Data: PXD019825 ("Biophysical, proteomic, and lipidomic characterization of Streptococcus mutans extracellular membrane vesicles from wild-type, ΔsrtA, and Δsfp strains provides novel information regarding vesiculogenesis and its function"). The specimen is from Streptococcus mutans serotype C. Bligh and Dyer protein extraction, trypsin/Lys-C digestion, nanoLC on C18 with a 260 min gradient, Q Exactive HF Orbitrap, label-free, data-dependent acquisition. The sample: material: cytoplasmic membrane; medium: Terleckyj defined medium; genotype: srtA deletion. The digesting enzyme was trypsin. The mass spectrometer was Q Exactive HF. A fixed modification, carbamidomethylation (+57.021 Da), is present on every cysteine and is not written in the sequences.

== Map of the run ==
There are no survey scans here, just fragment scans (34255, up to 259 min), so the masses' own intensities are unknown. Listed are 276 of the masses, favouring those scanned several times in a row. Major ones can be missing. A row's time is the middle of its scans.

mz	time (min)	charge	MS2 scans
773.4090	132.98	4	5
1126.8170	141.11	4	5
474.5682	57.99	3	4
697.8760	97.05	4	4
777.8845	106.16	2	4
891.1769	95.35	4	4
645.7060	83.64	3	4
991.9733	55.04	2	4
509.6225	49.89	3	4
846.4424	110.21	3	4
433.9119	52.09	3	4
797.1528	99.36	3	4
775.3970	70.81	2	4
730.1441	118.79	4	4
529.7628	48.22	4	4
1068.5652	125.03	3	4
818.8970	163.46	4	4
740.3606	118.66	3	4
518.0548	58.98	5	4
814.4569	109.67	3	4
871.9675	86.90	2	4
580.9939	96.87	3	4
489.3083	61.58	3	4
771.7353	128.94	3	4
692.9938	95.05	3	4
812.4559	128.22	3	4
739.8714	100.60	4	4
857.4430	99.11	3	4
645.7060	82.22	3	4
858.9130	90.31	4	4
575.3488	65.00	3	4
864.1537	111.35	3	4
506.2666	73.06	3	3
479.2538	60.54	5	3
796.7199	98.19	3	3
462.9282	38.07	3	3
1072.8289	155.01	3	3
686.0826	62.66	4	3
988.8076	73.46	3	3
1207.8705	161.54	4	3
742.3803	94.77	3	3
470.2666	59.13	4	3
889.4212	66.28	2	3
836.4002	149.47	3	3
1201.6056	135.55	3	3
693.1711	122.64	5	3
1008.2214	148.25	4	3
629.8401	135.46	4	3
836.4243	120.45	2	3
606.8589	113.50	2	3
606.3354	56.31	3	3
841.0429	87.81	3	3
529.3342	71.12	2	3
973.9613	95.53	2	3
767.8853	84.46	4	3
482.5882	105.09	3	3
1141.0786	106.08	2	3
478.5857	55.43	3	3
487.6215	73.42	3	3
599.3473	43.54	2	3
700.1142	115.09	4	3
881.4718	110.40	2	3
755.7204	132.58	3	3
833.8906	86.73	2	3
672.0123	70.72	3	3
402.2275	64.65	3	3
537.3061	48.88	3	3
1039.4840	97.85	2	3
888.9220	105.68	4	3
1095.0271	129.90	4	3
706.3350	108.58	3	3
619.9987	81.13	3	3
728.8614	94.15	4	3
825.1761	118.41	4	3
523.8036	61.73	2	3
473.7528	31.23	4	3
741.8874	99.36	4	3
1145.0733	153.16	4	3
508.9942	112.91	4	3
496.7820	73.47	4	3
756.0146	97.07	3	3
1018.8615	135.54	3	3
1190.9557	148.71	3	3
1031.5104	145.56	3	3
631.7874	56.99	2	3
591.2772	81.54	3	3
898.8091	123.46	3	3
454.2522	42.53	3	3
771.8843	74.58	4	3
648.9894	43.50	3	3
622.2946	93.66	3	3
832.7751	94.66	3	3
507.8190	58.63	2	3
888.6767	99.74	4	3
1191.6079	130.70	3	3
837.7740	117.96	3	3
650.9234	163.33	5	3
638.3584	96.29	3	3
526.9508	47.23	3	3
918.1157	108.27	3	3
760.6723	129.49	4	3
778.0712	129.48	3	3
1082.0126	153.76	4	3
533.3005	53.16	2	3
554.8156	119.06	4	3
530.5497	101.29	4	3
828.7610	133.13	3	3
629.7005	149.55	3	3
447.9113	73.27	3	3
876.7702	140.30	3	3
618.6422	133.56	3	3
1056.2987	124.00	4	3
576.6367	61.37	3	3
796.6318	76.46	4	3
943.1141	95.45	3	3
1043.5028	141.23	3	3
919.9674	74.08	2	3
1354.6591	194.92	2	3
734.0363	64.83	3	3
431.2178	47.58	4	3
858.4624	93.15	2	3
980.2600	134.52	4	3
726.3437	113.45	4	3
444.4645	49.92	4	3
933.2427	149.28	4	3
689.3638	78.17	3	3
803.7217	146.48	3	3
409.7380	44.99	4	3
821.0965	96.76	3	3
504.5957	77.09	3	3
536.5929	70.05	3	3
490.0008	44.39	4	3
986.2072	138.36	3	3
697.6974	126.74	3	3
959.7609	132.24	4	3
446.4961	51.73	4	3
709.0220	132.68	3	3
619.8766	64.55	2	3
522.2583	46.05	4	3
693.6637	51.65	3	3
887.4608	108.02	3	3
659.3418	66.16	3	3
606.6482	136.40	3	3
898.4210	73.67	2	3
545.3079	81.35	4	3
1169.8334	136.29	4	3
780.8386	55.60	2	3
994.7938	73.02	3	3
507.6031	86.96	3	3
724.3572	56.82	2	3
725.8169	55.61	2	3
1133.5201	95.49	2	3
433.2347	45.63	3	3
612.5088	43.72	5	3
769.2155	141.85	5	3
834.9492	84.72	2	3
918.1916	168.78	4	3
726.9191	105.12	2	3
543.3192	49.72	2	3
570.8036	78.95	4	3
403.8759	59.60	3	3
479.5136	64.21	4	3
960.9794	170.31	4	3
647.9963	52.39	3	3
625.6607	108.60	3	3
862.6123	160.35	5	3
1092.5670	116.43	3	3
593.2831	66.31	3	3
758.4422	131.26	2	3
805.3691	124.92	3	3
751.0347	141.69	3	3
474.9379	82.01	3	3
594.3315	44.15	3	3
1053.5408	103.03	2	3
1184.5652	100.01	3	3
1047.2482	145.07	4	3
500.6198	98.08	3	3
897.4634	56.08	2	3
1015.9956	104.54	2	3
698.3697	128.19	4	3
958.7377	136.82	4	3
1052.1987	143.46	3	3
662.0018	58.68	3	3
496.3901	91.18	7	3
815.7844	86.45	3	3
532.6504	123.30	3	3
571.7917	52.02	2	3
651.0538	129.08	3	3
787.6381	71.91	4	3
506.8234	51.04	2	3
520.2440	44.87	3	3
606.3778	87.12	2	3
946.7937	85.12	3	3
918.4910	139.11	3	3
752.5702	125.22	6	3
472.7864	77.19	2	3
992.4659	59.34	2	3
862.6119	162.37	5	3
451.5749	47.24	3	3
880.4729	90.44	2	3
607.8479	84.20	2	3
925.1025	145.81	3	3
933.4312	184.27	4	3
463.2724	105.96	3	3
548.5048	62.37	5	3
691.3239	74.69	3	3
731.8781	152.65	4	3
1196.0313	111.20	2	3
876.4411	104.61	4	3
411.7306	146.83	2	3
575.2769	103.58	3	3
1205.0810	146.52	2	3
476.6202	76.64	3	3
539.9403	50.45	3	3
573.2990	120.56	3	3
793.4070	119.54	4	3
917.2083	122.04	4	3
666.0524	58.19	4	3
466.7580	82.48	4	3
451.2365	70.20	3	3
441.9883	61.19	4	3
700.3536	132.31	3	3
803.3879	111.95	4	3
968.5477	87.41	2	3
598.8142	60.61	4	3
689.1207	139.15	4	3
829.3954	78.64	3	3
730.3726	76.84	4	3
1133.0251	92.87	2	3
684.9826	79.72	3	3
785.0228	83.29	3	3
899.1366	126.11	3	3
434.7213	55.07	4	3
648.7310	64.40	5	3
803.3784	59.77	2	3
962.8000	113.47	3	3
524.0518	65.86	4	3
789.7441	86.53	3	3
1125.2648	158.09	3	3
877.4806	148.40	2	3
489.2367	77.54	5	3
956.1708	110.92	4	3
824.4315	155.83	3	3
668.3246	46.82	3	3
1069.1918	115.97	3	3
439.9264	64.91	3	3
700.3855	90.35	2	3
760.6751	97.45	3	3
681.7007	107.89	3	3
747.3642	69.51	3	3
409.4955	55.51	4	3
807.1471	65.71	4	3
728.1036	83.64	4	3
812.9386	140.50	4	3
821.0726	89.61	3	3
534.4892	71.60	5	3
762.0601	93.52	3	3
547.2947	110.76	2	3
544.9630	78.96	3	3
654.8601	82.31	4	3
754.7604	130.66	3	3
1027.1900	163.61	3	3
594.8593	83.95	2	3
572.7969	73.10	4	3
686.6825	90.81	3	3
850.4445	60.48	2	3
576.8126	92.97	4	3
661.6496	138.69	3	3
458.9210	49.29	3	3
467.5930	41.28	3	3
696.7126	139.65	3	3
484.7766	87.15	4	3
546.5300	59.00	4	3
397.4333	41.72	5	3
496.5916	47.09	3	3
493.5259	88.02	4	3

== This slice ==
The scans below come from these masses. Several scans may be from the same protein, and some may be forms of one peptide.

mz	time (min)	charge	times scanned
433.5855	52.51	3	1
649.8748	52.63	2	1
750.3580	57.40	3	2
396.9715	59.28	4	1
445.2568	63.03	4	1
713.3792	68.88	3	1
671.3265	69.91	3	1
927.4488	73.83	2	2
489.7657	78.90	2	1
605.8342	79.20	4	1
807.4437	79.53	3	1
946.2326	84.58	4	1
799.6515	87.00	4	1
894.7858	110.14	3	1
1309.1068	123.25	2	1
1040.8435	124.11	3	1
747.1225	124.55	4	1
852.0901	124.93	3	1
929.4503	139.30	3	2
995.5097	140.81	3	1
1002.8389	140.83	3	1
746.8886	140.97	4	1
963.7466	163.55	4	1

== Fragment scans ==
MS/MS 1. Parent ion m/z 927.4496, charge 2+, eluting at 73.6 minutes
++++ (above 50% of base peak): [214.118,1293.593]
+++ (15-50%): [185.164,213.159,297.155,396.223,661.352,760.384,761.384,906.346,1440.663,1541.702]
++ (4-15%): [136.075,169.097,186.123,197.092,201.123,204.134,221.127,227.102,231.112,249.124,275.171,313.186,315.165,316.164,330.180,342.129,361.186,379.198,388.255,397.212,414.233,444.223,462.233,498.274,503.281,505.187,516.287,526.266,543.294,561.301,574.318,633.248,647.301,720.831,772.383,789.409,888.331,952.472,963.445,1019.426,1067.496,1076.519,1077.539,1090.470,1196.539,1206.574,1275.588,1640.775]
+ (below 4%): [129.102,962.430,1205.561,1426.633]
Peak labels: {"y2 +GK": 204.13, "y3 +A": 275.17, "y4 +L": 388.26, "y5 +D": 503.28, "y6 +A": 574.32, "y7 +S": 661.35, "y8 +Q": 789.41, "y9 +Y": 952.47, "y10 +D": 1067.50, "y11 +E": 1196.54, "y12 +P": 1293.59, "y12^2": 647.30, "y13 +F": 1440.66, "y13^2": 720.83, "y14 +T": 1541.70, "y15 +V": 1640.78, "b2 +VN": 214.12, "b3 +V": 313.19, "b4 +T": 414.23, "b5 +F": 561.30, "y1-H2O": 129.10, "y8-NH3": 772.38, "y12-H2O": 1275.59, "b2-NH3": 197.09, "b4-H2O": 396.22, "b4-NH3": 397.21, "b5-H2O": 543.29, "a2": 186.12, "internal VT": 201.12, "internal TF-CO": 221.13, "internal PE": 227.10, "internal TF-H2O": 231.11, "internal TF": 249.12, "internal NVT-H2O": 297.16, "internal NVT": 315.17, "internal PED": 342.13, "internal NVTF": 462.23, "internal PEDYQ": 633.25, "imm(Y)": 136.08}
Candidates, best first:
1) VNVTFPEDYQSADLAGK: 0.99

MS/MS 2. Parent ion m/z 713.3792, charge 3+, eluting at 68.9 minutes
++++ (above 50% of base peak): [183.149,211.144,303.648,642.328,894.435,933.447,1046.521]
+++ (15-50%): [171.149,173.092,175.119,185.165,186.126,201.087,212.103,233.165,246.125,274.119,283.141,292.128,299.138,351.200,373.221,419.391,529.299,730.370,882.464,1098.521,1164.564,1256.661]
Peak labels: {"y3 +FGK": 351.20, "y6 +YGA": 642.33, "y8 +YQ": 933.45, "y9 +L": 1046.52, "y11 +PI": 1256.66, "b5": 529.30, "b9": 882.46, "b2-NH3": 211.14, "internal PAN": 283.14, "internal YGA": 292.13}
Candidates, best first:
1) VKEATPANAPILYQYGAFGK: 0.90

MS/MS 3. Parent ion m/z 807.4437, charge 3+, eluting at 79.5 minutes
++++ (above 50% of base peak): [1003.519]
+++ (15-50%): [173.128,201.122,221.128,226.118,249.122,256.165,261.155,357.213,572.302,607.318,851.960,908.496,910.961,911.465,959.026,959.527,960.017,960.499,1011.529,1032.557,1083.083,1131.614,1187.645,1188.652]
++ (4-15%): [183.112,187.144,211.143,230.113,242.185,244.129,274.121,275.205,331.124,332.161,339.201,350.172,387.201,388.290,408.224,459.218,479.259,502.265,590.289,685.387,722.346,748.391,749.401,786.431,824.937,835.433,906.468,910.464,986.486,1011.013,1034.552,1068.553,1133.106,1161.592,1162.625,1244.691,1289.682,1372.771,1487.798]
Peak labels: {"y2 +NK": 261.16, "y3 +F": 408.22, "y4 +A": 479.26, "y5 +Q": 607.32, "y6 +D": 722.35, "y7 +L": 835.43, "y8 +A": 906.47, "y9 +P": 1003.52, "y9^2": 502.27, "y10 +K": 1131.61, "y11 +I": 1244.69, "y15^2": 851.96, "y16^2 +I": 908.50, "y17^2 +T": 959.03, "y18^2 +F": 1032.56, "y19^2 +T": 1083.08, "b3 +GVV": 256.17, "b4 +T": 357.21, "y2-NH3": 244.13, "y5-NH3": 590.29, "y9-NH3": 986.49, "b4-H2O": 339.20, "internal VT-CO": 173.13, "internal VT-H2O": 183.11, "internal VT": 201.12, "internal TF-CO": 221.13, "internal KI": 242.19, "internal TF": 249.12, "internal SQD": 331.12, "internal TFT-H2O": 332.16, "internal TFT": 350.17, "internal SQDK": 459.22, "y17^2 13C": 959.53}
Candidates, best first:
1) GVVTFTISQDKIKPALDQAFNK: 0.99

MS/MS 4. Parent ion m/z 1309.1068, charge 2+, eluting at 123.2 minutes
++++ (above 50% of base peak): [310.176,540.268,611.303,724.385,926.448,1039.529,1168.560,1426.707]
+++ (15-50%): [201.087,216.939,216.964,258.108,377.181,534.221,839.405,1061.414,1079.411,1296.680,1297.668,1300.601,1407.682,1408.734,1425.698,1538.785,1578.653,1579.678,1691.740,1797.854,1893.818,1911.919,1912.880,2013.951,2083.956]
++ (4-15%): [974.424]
Peak labels: {"y2 +YK": 310.18, "y4 +TE": 540.27, "y5 +A": 611.30, "y6 +L": 724.39, "y7 +D": 839.41, "y8 +S": 926.45, "y9 +I": 1039.53, "y10 +E": 1168.56, "y11 +K": 1296.68, "y12 +E": 1425.70, "y13 +I": 1538.79, "y16 +DEE": 1911.92, "y18 +AT": 2083.96, "b2 +AE": 201.09, "b3 +G": 258.11, "b5 +FE": 534.22, "b10": 1079.41, "b14": 1578.65, "b15 +I": 1691.74, "b17 +SD": 1893.82, "y12-H2O": 1407.68, "b10-H2O": 1061.41, "prec-NH3^2": 1300.60, "y12 13C": 1426.71}
Candidates, best first:
1) AEGFEATDEEIEKEISDLATEYK: 0.99

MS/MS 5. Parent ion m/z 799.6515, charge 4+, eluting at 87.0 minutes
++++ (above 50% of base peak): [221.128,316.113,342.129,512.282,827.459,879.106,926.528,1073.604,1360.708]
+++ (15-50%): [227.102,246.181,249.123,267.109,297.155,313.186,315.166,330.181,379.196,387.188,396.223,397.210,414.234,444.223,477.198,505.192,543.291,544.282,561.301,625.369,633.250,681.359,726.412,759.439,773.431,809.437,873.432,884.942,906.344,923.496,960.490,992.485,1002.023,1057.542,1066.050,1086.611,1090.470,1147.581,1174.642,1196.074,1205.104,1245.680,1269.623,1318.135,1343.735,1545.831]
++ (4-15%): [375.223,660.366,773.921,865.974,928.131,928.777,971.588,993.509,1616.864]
Against scan 1, this peptide measures about 1341.69 Da heavier. The peaks in common include that scan's b3, b4 and b5. Shifted by that mass, divided by the ion's charge: that scan's y2 to 1545.83 (y14 here), y3 to 1616.86 (y15 here), y12^2 to 1318.14 (y24^2 here).
Peak labels: {"y2 +VK": 246.18, "y3 +E": 375.22, "y4 +H": 512.28, "y5 +I": 625.37, "y6 +T": 726.41, "y7 +T": 827.46, "y8 +V": 926.53, "y9 +F": 1073.60, "y10 +T": 1174.64, "y11 +A": 1245.68, "y12 +D": 1360.71, "y14 +GK": 1545.83, "y15 +A": 1616.86, "y19^2": 1002.02, "y20^2 +Q": 1066.05, "y21^2 +Y": 1147.58, "y22^2 +D": 1205.10, "y23^2 +E": 1269.62, "y24^2 +P": 1318.14, "y24^3": 879.11, "y25^3 +F": 928.13, "b3 +VNV": 313.19, "b4 +T": 414.23, "b5 +F": 561.30, "y19-NH3^2": 993.51, "y20-NH3^2": 1057.54, "b4-H2O": 396.22, "b4-NH3": 397.21, "b5-H2O": 543.29, "b5-NH3": 544.28, "internal TF-CO": 221.13, "internal PE": 227.10, "internal TF": 249.12, "internal HE": 267.11, "internal NVT-H2O": 297.16, "internal NVT": 315.17, "internal PED": 342.13, "internal SADL": 387.19, "internal PEDY": 505.19, "internal PEDYQ": 633.25}
Candidates, best first:
1) VNVTFPEDYQSADLAGKDATFVTTIHEVK: 0.99

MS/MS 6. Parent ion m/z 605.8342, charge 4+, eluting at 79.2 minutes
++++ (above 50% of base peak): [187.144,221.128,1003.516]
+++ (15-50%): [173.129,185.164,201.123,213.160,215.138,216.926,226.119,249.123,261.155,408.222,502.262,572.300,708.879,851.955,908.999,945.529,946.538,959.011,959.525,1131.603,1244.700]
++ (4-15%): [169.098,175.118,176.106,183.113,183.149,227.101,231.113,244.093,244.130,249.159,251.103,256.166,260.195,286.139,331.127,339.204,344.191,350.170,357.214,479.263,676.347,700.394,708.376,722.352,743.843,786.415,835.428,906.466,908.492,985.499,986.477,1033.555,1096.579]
The same neutral mass as scan 3, in a different charge state and at about the same time. Shared peaks include that scan's y8, y9, y9^2, y10, y11, y15^2, y16^2 and y17^2.
Peak labels: {"y2 +NK": 261.16, "y3 +F": 408.22, "y4 +A": 479.26, "y6 +DQ": 722.35, "y7 +L": 835.43, "y8 +A": 906.47, "y9 +P": 1003.52, "y9^2": 502.26, "y10 +K": 1131.60, "y11 +I": 1244.70, "y15^2": 851.96, "y16^2 +I": 908.49, "y17^2 +T": 959.01, "b3 +GVV": 256.17, "b4 +T": 357.21, "y2-NH3": 244.13, "y9-H2O": 985.50, "y9-NH3": 986.48, "b4-H2O": 339.20, "b7-H2O": 700.39, "internal TFT": 350.17}
Candidates, best first:
1) GVVTFTISQDKIKPALDQAFNK: 0.99

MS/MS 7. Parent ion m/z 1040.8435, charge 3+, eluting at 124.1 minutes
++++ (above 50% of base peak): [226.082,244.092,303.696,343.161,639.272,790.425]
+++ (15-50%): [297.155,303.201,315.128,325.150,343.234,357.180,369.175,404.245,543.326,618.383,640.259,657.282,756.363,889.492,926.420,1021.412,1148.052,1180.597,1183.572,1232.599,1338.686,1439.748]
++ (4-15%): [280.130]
Peak labels: {"y3 +VGK": 303.20, "b2 +DQ": 244.09, "b3 +A": 315.13, "b2-H2O": 226.08}
Candidates, best first:
1) DQAVVN(deam)ENANKDSDVFNTQRDLTAGIVGK isolated at M+1: 0.15
2) DQAVVNENAN(deam)KDSDVFNTQRDLTAGIVGK isolated at M+1: 0.15
3) DQAVVNEN(deam)ANKDSDVFNTQRDLTAGIVGK isolated at M+1: 0.10
4) DQAVVNENANKDSDVFN(deam)TQRDLTAGIVGK isolated at M+1: 0.10

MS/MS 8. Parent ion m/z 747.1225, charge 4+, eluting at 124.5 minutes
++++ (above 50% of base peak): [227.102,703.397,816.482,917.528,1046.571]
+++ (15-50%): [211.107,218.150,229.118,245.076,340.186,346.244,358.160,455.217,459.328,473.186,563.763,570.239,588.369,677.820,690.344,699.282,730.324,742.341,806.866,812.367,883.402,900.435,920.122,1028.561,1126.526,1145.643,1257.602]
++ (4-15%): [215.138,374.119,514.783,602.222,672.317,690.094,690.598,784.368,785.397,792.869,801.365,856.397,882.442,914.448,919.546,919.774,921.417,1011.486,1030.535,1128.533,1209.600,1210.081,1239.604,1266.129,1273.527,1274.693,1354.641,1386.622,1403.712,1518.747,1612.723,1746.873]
Peak labels: {"y2 +AK": 218.15, "y3 +K": 346.24, "y4 +L": 459.33, "y5 +E": 588.37, "y6 +D": 703.40, "y7 +L": 816.48, "y8 +T": 917.53, "y9 +E": 1046.57, "y10 +V": 1145.64, "y11 +E": 1274.69, "y12 +E": 1403.71, "y13 +D": 1518.75, "y15 +DI": 1746.87, "y21^2": 1209.60, "y22^2 +L": 1266.13, "y24^4 +PE": 690.09, "b2 +EV": 229.12, "b4 +PE": 455.22, "b11": 1239.60, "b12 +D": 1354.64, "b12^2": 677.82, "b15^2 +IDE": 856.40, "y9-H2O": 1028.56, "y9-H2O^2": 514.78, "y22-NH3^2": 1257.60, "b2-H2O": 211.11, "internal TL": 215.14, "internal PE": 227.10, "internal DE": 245.08, "internal PEL": 340.19, "internal ELD": 358.16, "internal DEE": 374.12, "internal ELDD": 473.19, "internal PELDD": 570.24, "internal PELDDE": 699.28, "y24^4 13C": 690.34, "y24^4 13C2": 690.60}
Candidates, best first:
1) EVPELDDELAKDIDEEVETLDELKAK: 0.99

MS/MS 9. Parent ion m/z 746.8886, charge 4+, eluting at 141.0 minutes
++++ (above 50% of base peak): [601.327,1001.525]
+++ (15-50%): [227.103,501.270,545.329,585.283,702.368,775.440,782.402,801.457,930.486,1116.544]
Peak labels: {"y5": 545.33, "y7 +MV": 775.44, "y9 +PE": 1001.53, "y9^2": 501.27, "y10 +D": 1116.54, "b8": 782.40, "internal PE": 227.10, "internal PTSALD": 585.28}
Candidates, best first:
1) ALSVNPEAILFDEPTSALDPEMVGEVLK: 0.60

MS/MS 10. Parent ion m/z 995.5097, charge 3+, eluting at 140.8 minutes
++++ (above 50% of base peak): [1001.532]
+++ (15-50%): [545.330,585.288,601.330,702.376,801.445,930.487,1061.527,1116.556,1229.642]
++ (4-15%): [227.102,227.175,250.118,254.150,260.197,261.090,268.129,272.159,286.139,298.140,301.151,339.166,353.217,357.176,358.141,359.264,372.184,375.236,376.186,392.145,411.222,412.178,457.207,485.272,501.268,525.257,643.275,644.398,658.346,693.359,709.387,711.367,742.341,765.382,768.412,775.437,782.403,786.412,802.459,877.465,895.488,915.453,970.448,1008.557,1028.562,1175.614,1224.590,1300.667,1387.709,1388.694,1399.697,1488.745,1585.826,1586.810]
Peak labels: {"y2 +LK": 260.20, "y3 +V": 359.26, "y5 +GE": 545.33, "y6 +V": 644.40, "y7 +M": 775.44, "y9 +PE": 1001.53, "y9^2": 501.27, "y10 +D": 1116.56, "y11 +L": 1229.64, "y12 +A": 1300.67, "y13 +S": 1387.71, "y14 +T": 1488.75, "y15 +P": 1585.83, "y17^2 +DE": 915.45, "b3 +ALS": 272.16, "b5 +VN": 485.27, "b7 +PE": 711.37, "b8 +A": 782.40, "b9 +I": 895.49, "b10 +L": 1008.56, "b13 +FDE": 1399.70, "b3-H2O": 254.15, "b4-H2O": 353.22, "b7-H2O": 693.36, "b8-NH3": 765.38, "b9-H2O": 877.47, "internal PE": 227.10, "internal EM": 261.09, "internal PTS-H2O": 268.13, "internal PTS": 286.14, "internal PEA": 298.14, "internal SVN": 301.15, "internal PTSA": 357.18, "internal PEM": 358.14, "internal LFD": 376.19, "internal FDE": 392.15, "internal PEAI": 411.22, "internal PEMV": 457.21, "internal PTSALD": 585.29, "internal PEMVGE": 643.28}
Candidates, best first:
1) ALSVNPEAILFDEPTSALDPEMVGEVLK: 0.99
Further peaks fit a co-eluting peptide: ILTLEESLEFLNDDEYMEVTPESIR/3 at m/z 995.81, with b2 227.18, y3 375.24, y5 601.33, y6 702.38, y7 801.45, y8 930.49, y9 1061.53, b10 1175.61, y10 1224.59

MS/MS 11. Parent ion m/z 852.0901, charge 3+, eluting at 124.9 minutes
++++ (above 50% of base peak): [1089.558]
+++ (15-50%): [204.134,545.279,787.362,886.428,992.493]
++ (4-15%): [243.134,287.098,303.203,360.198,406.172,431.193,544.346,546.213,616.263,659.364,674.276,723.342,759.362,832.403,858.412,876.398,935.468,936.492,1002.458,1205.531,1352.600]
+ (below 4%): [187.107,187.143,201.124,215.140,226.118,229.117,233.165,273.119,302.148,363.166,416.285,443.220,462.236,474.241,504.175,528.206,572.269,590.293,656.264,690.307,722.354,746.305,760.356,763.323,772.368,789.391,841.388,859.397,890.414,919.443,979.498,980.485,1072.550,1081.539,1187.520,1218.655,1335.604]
Peak labels: {"y2 +GK": 204.13, "y3 +V": 303.20, "y4 +L": 416.29, "y5 +Q": 544.35, "y6 +D": 659.36, "y8 +FE": 935.47, "y9 +G": 992.49, "y10 +P": 1089.56, "y10^2": 545.28, "b3 +GDN": 287.10, "b7": 763.32, "b8 +L": 876.40, "b12": 1205.53, "b13 +F": 1352.60, "y2-NH3": 187.11, "y10-NH3": 1072.55, "b5-NH3": 504.18, "b6-H2O": 616.26, "b7-NH3": 746.31, "b8-H2O": 858.41, "b8-NH3": 859.40, "b10-H2O": 1002.46, "b12-H2O": 1187.52, "b13-NH3": 1335.60, "internal SL": 201.12, "internal LE-CO": 215.14, "internal LE": 243.13, "internal SGQ": 273.12, "internal PGF": 302.15, "internal PGFE": 431.19, "internal PGFED": 546.21, "internal PGFEDQ": 674.28}
Candidates, best first:
1) GDNFSLELGSGQFIPGFEDQLVGK: 0.99

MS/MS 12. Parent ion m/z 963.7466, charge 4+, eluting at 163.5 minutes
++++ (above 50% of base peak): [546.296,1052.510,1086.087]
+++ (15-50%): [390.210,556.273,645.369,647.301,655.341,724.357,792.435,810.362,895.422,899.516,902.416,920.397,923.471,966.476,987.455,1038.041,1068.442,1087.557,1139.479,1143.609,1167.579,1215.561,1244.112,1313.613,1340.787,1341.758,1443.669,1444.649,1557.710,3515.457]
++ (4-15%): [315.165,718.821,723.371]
Peak labels: {"y8": 899.52, "b6": 647.30, "b7 +Y": 810.36, "b9 +EE": 1068.44, "b10 +A": 1139.48}
Candidates, best first:
1) FGEEALYEEALNSILPAAYEEAVAELELDVVTQPK isolated at M+1: 0.55
2) FGEEALYEEALN(deam)SILPAAYEEAVAELELDVVTQPK: 0.05
The extra dalton could be deamidation or an isotope peak.

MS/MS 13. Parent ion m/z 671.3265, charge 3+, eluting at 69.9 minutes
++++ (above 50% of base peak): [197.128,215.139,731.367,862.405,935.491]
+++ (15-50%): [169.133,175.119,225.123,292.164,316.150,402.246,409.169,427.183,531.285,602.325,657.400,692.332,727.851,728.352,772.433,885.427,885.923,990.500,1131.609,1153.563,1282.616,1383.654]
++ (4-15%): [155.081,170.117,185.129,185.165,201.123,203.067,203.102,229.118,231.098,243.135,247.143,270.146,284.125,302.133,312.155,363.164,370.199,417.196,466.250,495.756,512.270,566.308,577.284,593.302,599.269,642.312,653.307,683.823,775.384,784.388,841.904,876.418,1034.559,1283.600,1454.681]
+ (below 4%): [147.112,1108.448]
Peak labels: {"y1 +R": 175.12, "y3 +QV": 402.25, "y4 +E": 531.29, "y5 +A": 602.33, "y6 +E": 731.37, "y7 +M": 862.41, "y8 +K": 990.50, "y8^2": 495.76, "y9 +Y": 1153.56, "y9^2": 577.28, "y10 +E": 1282.62, "y11 +T": 1383.65, "y11^2": 692.33, "y12 +A": 1454.68, "y12^2": 727.85, "y13^2 +L": 784.39, "y14^2 +D": 841.90, "y15^2 +S": 885.43, "b2 +EI": 243.14, "y11-NH3^2": 683.82, "y13-H2O^2": 775.38, "y15-H2O^2": 876.42, "b2-H2O": 225.12, "b3-H2O": 312.16, "b4-H2O": 427.18, "a2": 215.14, "internal LA": 185.13, "internal IS": 201.12, "internal SD": 203.07, "internal TE-CO": 203.10, "internal DL": 229.12, "internal TE": 231.10, "internal ATE-H2O": 284.13, "internal YK": 292.16, "internal ATE": 302.13, "internal ISD": 316.15, "y12^2 13C": 728.35, "y15^2 13C": 885.92}
Candidates, best first:
1) EISDLATEYKMEAEQVR: 0.99

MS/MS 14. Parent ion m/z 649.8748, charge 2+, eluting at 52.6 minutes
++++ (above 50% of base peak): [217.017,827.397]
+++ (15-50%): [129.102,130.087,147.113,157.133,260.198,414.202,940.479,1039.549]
Peak labels: {"y1 +K": 147.11, "y2 +L": 260.20, "b7": 827.40, "b7^2": 414.20, "b8 +L": 940.48, "b9 +V": 1039.55, "y1-H2O": 129.10, "y1-NH3": 130.09}
Candidates, best first:
1) ERNNLAELVLK: 0.90

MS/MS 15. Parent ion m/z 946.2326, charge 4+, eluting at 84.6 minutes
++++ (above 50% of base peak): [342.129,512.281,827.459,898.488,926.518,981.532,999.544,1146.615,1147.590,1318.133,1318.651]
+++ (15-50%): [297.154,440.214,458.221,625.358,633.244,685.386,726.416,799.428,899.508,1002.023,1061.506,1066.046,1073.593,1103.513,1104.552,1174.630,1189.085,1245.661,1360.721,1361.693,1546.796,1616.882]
Peak labels: {"y4": 512.28, "y5 +I": 625.36, "y6 +T": 726.42, "y7 +T": 827.46, "y8 +V": 926.52, "y9 +F": 1073.59, "y10 +T": 1174.63, "y11 +A": 1245.66, "y12 +D": 1360.72, "y15 +AGK": 1616.88, "y19^2": 1002.02, "y20^2 +Q": 1066.05, "y21^2 +Y": 1147.59, "y24^2 +PED": 1318.13, "b5": 458.22, "b7 +KV": 685.39, "b8 +N": 799.43, "b9 +V": 898.49, "b10 +T": 999.54, "b11 +F": 1146.62, "b5-H2O": 440.21, "b10-H2O": 981.53, "internal PED": 342.13, "internal PEDYQ": 633.24}
Candidates, best first:
1) AGETVKVNVTFPEDYQSADLAGKDATFVTTIHEVK isolated at M+1: 0.99

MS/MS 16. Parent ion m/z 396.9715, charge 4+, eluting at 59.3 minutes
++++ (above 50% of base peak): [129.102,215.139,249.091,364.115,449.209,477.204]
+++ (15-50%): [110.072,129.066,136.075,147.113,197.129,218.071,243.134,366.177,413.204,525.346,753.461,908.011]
Peak labels: {"y1 +K": 147.11, "y4 +HLK": 525.35, "y6 +ID": 753.46, "b2 +M(ox)T": 249.09, "b3 +D": 364.12, "b4 +I": 477.20, "y1-H2O": 129.10, "b4-CH4SO": 413.20, "a4": 449.21, "internal LE-CO": 215.14, "internal LE": 243.13, "internal IDH": 366.18, "imm(H)": 110.07}
Candidates, best first:
1) M(ox)TDIILEIDHLKK: 0.99

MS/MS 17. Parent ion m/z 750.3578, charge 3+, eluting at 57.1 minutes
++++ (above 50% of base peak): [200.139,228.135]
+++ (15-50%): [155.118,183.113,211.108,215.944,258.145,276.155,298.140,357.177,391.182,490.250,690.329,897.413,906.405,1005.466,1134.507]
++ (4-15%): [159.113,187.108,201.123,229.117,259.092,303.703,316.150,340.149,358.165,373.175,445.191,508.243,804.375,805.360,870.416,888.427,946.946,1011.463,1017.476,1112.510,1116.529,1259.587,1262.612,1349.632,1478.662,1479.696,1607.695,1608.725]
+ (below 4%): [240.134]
Peak labels: {"y2 +EK": 276.16, "y3 +D": 391.18, "y4 +V": 490.25, "y6 +AE": 690.33, "y7 +D": 805.36, "y8 +T": 906.41, "y9 +V": 1005.47, "y10 +E": 1134.51, "y11 +K": 1262.61, "y12 +S": 1349.63, "y13 +E": 1478.66, "y14^2 +E": 804.38, "y16^2 +SV": 897.41, "y17^2 +V": 946.95, "y18^2 +E": 1011.46, "b2 +NL": 228.14, "b3 +E": 357.18, "y2-H2O": 258.15, "y3-H2O": 373.18, "y8-NH3^2": 445.19, "y16-H2O^2": 888.43, "b2-NH3": 211.11, "b3-NH3": 340.15, "a2": 200.14, "internal VS-CO": 159.11, "internal VT-H2O": 183.11, "internal VS": 187.11, "internal VT": 201.12, "internal EV": 229.12, "internal EE": 259.09, "internal EVS-H2O": 298.14, "internal EVS": 316.15}
Candidates, best first:
1) NLEVSVEESKEVTDAEVDEK: 0.99

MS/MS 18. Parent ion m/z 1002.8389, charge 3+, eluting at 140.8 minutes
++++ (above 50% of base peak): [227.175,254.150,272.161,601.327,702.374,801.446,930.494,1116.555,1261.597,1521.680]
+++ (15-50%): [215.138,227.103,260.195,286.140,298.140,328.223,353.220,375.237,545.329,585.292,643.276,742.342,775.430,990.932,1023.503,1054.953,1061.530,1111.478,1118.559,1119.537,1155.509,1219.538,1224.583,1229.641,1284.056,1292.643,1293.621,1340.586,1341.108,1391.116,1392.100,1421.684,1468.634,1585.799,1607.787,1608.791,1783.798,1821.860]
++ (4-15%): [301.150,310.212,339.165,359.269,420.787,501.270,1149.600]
Peak labels: {"y2 +LK": 260.20, "y3 +V": 359.27, "y5 +GE": 545.33, "y7 +MV": 775.43, "y9^2 +PE": 501.27, "y10 +D": 1116.56, "y11 +L": 1229.64, "y15": 1585.80, "y23^2": 1261.60, "b3 +ALS": 272.16, "b12": 1292.64, "b13 +E": 1421.68, "b3-H2O": 254.15, "b4-H2O": 353.22, "internal PTS": 286.14, "internal SVN": 301.15, "internal PEMVGE": 643.28}
Candidates, best first:
1) ALSVNPEAILFDEPTSALDPEMVGEVLK with a sodium ion in place of a proton (+21.982 Da); the site is not settled: 0.40

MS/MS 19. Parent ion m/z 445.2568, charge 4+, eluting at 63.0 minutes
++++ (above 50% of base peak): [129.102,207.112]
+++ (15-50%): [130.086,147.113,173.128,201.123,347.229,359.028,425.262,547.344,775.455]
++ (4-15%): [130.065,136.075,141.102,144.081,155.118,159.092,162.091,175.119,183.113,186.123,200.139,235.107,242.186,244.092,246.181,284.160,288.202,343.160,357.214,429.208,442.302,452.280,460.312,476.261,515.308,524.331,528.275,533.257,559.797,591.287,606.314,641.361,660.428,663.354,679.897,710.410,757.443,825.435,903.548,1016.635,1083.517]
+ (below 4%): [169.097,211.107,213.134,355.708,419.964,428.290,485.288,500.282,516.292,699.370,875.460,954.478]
Peak labels: {"y1 +K": 147.11, "y2 +V": 246.18, "y3 +T": 347.23, "y4 +L": 460.31, "y5 +S": 547.34, "y6 +I": 660.43, "y7 +D": 775.46, "y8 +K": 903.55, "y8^2": 452.28, "y9 +L": 1016.64, "y12^2 +NEV": 679.90, "y14^3 +GK": 515.31, "b2 +SF": 235.11, "b8": 875.46, "b10^2 +KD": 559.80, "y1-H2O": 129.10, "y1-NH3": 130.09, "y4-H2O": 442.30, "y7-H2O": 757.44, "a2": 207.11, "internal IS-CO": 173.13, "internal IS-H2O": 183.11, "internal GK": 186.12, "internal IS": 201.12, "internal LK": 242.19, "internal NE": 244.09, "internal NEV": 343.16, "internal LKD": 357.21, "internal GKNE": 429.21}
Candidates, best first:
1) SFGKNEVLKDISLTVK: 0.99
Further peaks fit a co-eluting peptide: NLNDLKEEDWVHIR/4 at m/z 445.98, with y1 175.12, y2 288.20, y3 425.26, y4 524.33, y5 710.41, y6 825.44, y7 954.48, y8 1083.52

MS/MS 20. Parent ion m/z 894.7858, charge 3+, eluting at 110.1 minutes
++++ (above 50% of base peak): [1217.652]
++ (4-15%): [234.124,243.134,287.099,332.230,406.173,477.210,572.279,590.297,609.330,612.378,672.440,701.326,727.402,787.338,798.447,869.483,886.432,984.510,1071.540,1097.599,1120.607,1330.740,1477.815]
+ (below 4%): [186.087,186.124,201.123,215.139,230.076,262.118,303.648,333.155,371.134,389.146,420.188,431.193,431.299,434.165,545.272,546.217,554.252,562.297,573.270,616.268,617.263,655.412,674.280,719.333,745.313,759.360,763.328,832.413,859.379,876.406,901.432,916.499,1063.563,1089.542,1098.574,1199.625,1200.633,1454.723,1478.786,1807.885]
Against scan 11, this peptide measures about 128.09 Da heavier. Shared peaks include scan 11's b3, b7 and b8. Shifted by that mass: scan 11's y2 to 332.23 (y3 here), y3 to 431.30 (y4 here), y5 to 672.44 (y6 here), y8 to 1063.56 (y9 here), y10 to 1217.65 (y11 here).
Peak labels: {"y3 +GKK": 332.23, "y4 +V": 431.30, "y6 +QL": 672.44, "y8 +ED": 916.50, "y9 +F": 1063.56, "y10 +G": 1120.61, "y11 +P": 1217.65, "y11^2": 609.33, "y12 +I": 1330.74, "y13 +F": 1477.82, "b3 +GDN": 287.10, "b4 +F": 434.17, "b7 +SLE": 763.33, "b8 +L": 876.41, "y6-NH3": 655.41, "y11-H2O": 1199.63, "y11-NH3": 1200.63, "b6-H2O": 616.27, "b6-NH3": 617.26, "b7-H2O": 745.31, "b8-NH3": 859.38, "a4": 406.17, "internal GQ": 186.09, "internal GK": 186.12, "internal SL": 201.12, "internal LE-CO": 215.14, "internal DN": 230.08, "internal NF-CO": 234.12, "internal LE": 243.13, "internal NF": 262.12, "internal GQF": 333.16, "internal SGQF": 420.19, "internal PGFE": 431.19, "internal PGFED": 546.22, "internal PGFEDQ": 674.28}
Candidates, best first:
1) GDNFSLELGSGQFIPGFEDQLVGKK: 0.99

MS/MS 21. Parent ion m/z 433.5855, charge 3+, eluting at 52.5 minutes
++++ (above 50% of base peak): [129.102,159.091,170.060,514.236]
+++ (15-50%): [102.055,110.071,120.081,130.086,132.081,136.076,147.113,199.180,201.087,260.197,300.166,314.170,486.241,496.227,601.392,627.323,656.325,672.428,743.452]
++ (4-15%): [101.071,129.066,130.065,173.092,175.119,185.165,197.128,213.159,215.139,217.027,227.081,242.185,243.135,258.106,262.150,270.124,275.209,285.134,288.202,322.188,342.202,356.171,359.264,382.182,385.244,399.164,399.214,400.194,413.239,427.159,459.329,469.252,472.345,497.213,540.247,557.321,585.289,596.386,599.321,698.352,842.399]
Peak labels: {"y1 +K": 147.11, "y2 +L": 260.20, "y3 +V": 359.26, "y4 +L": 472.35, "y5 +E": 601.39, "y6 +A": 672.43, "b3 +ERN": 400.19, "b4 +N": 514.24, "b5 +L": 627.32, "b6 +A": 698.35, "y1-H2O": 129.10, "y1-NH3": 130.09, "y2-H2O": 242.19, "b3-H2O": 382.18, "b4-H2O": 496.23, "b4-NH3": 497.21, "a1": 102.06, "a4": 486.24, "internal LAE": 314.17, "internal ELV": 342.20, "internal AELV": 413.24}
Candidates, best first:
1) ERNNLAELVLK: 0.99

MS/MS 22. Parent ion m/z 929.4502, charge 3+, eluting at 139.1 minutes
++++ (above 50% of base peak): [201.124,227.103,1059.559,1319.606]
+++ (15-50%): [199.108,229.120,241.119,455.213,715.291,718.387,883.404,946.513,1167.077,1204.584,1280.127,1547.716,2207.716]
Relative to scan 8, this peptide measures about 199.13 Da lighter. Recurring here: that scan's b2 and b4. Shifted by that mass: scan 8's y8 to 718.39 (y6 here), y10 to 946.51 (y8 here), y12 to 1204.58 (y10 here), y13 to 1319.61 (y11 here), y15 to 1547.72 (y13 here).
Peak labels: {"y6": 718.39, "y8 +VE": 946.51, "y10 +EE": 1204.58, "y11 +D": 1319.61, "y13 +DI": 1547.72, "b2 +EV": 229.12, "b4 +PE": 455.21, "a2": 201.12, "internal PE": 227.10}
Candidates, best first:
1) EVPELDDELAKDIDEEVETLDELK: 0.90

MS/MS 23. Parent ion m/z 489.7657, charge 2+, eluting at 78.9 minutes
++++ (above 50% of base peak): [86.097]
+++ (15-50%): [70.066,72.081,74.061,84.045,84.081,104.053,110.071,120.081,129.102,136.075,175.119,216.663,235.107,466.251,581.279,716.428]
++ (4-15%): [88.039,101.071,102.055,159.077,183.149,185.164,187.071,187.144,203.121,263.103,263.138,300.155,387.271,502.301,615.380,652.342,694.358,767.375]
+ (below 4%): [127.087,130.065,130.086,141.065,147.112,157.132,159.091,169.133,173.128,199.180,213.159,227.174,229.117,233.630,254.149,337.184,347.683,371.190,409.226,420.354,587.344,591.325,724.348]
Peak labels: {"y1 +R": 175.12, "y3 +IV": 387.27, "y4 +D": 502.30, "y5 +I": 615.38, "y6 +T": 716.43, "b2 +DF": 263.10, "a1": 88.04, "a2": 235.11, "internal IV-CO": 185.16, "internal IV": 213.16, "internal ID": 229.12, "imm(V)": 72.08, "imm(T)": 74.06, "imm(L/I)": 86.10, "imm(F)": 120.08}
Candidates, best first:
1) DFTIDIVR: 0.99

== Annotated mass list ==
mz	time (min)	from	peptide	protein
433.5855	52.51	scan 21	ERNNLAELVLK	tig
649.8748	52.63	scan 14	ERNNLAELVLK	tig
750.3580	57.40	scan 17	NLEVSVEESKEVTDAEVDEK	tig
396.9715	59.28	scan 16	M(ox)TDIILEIDHLKK	Amino acid ABC transporter ATP-binding protein (A0AAX1K0U5)
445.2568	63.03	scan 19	SFGKNEVLKDISLTVK	Amino acid ABC transporter ATP-binding protein (A0AAX1K0U5)
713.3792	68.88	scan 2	VKEATPANAPILYQYGAFGK	nrdD
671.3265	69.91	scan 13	EISDLATEYKMEAEQVR	tig
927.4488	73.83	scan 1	VNVTFPEDYQSADLAGK	tig
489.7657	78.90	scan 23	DFTIDIVR	nrdD
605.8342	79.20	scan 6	GVVTFTISQDKIKPALDQAFNK	tig
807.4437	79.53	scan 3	GVVTFTISQDKIKPALDQAFNK	tig
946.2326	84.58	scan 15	AGETVKVNVTFPEDYQSADLAGKDATFVTTIHEVK isolated at M+1	tig
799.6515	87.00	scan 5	VNVTFPEDYQSADLAGKDATFVTTIHEVK	tig
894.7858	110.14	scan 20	GDNFSLELGSGQFIPGFEDQLVGKK	tig
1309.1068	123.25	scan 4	AEGFEATDEEIEKEISDLATEYK	tig
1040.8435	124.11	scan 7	DQAVVN(deam)ENANKDSDVFNTQRDLTAGIVGK isolated at M+1 (only a guess)	nrdD, if the peptide is right
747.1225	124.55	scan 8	EVPELDDELAKDIDEEVETLDELKAK	tig
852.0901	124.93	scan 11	GDNFSLELGSGQFIPGFEDQLVGK	tig
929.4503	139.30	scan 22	EVPELDDELAKDIDEEVETLDELK	tig
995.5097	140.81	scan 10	ALSVNPEAILFDEPTSALDPEMVGEVLK	Amino acid ABC transporter ATP-binding protein (A0AAX1K0U5)
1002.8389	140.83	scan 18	ALSVNPEAILFDEPTSALDPEMVGEVLK with a sodium ion in place of a proton (+21.982 Da); the site is not settled (only a guess)	Amino acid ABC transporter ATP-binding protein (A0AAX1K0U5), if the peptide is right
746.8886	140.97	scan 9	ALSVNPEAILFDEPTSALDPEMVGEVLK (uncertain)	Amino acid ABC transporter ATP-binding protein (A0AAX1K0U5), if the peptide is right
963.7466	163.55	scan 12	FGEEALYEEALNSILPAAYEEAVAELELDVVTQPK isolated at M+1 (uncertain)	tig, if the peptide is right

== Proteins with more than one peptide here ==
- Scans 1, 3, 4, 5, 6, 8, 11, 13, 14, 15, 17, 20, 21 and 22: 12 peptides of Trigger factor (tig, Q8CWZ6). These scans cover residues 13-34, 123-142, 146-156, 184-243, 246-271 and 370-399 of its 427 residues. Scan 12 may belong here too.
- Scans 2 and 23: 2 peptides of Anaerobic ribonucleoside-triphosphate reductase (nrdD, Q8DRY2). These scans cover residues 465-484 and 530-537 of its 734 residues. Scan 7 may belong here too.
- Scans 10, 16 and 19: 3 peptides of Amino acid ABC transporter ATP-binding protein (IGS65_006615, A0AAX1K0U5). These scans cover residues 1-29 and 155-182 of its 246 residues. Scans 9 and 18 may belong here too.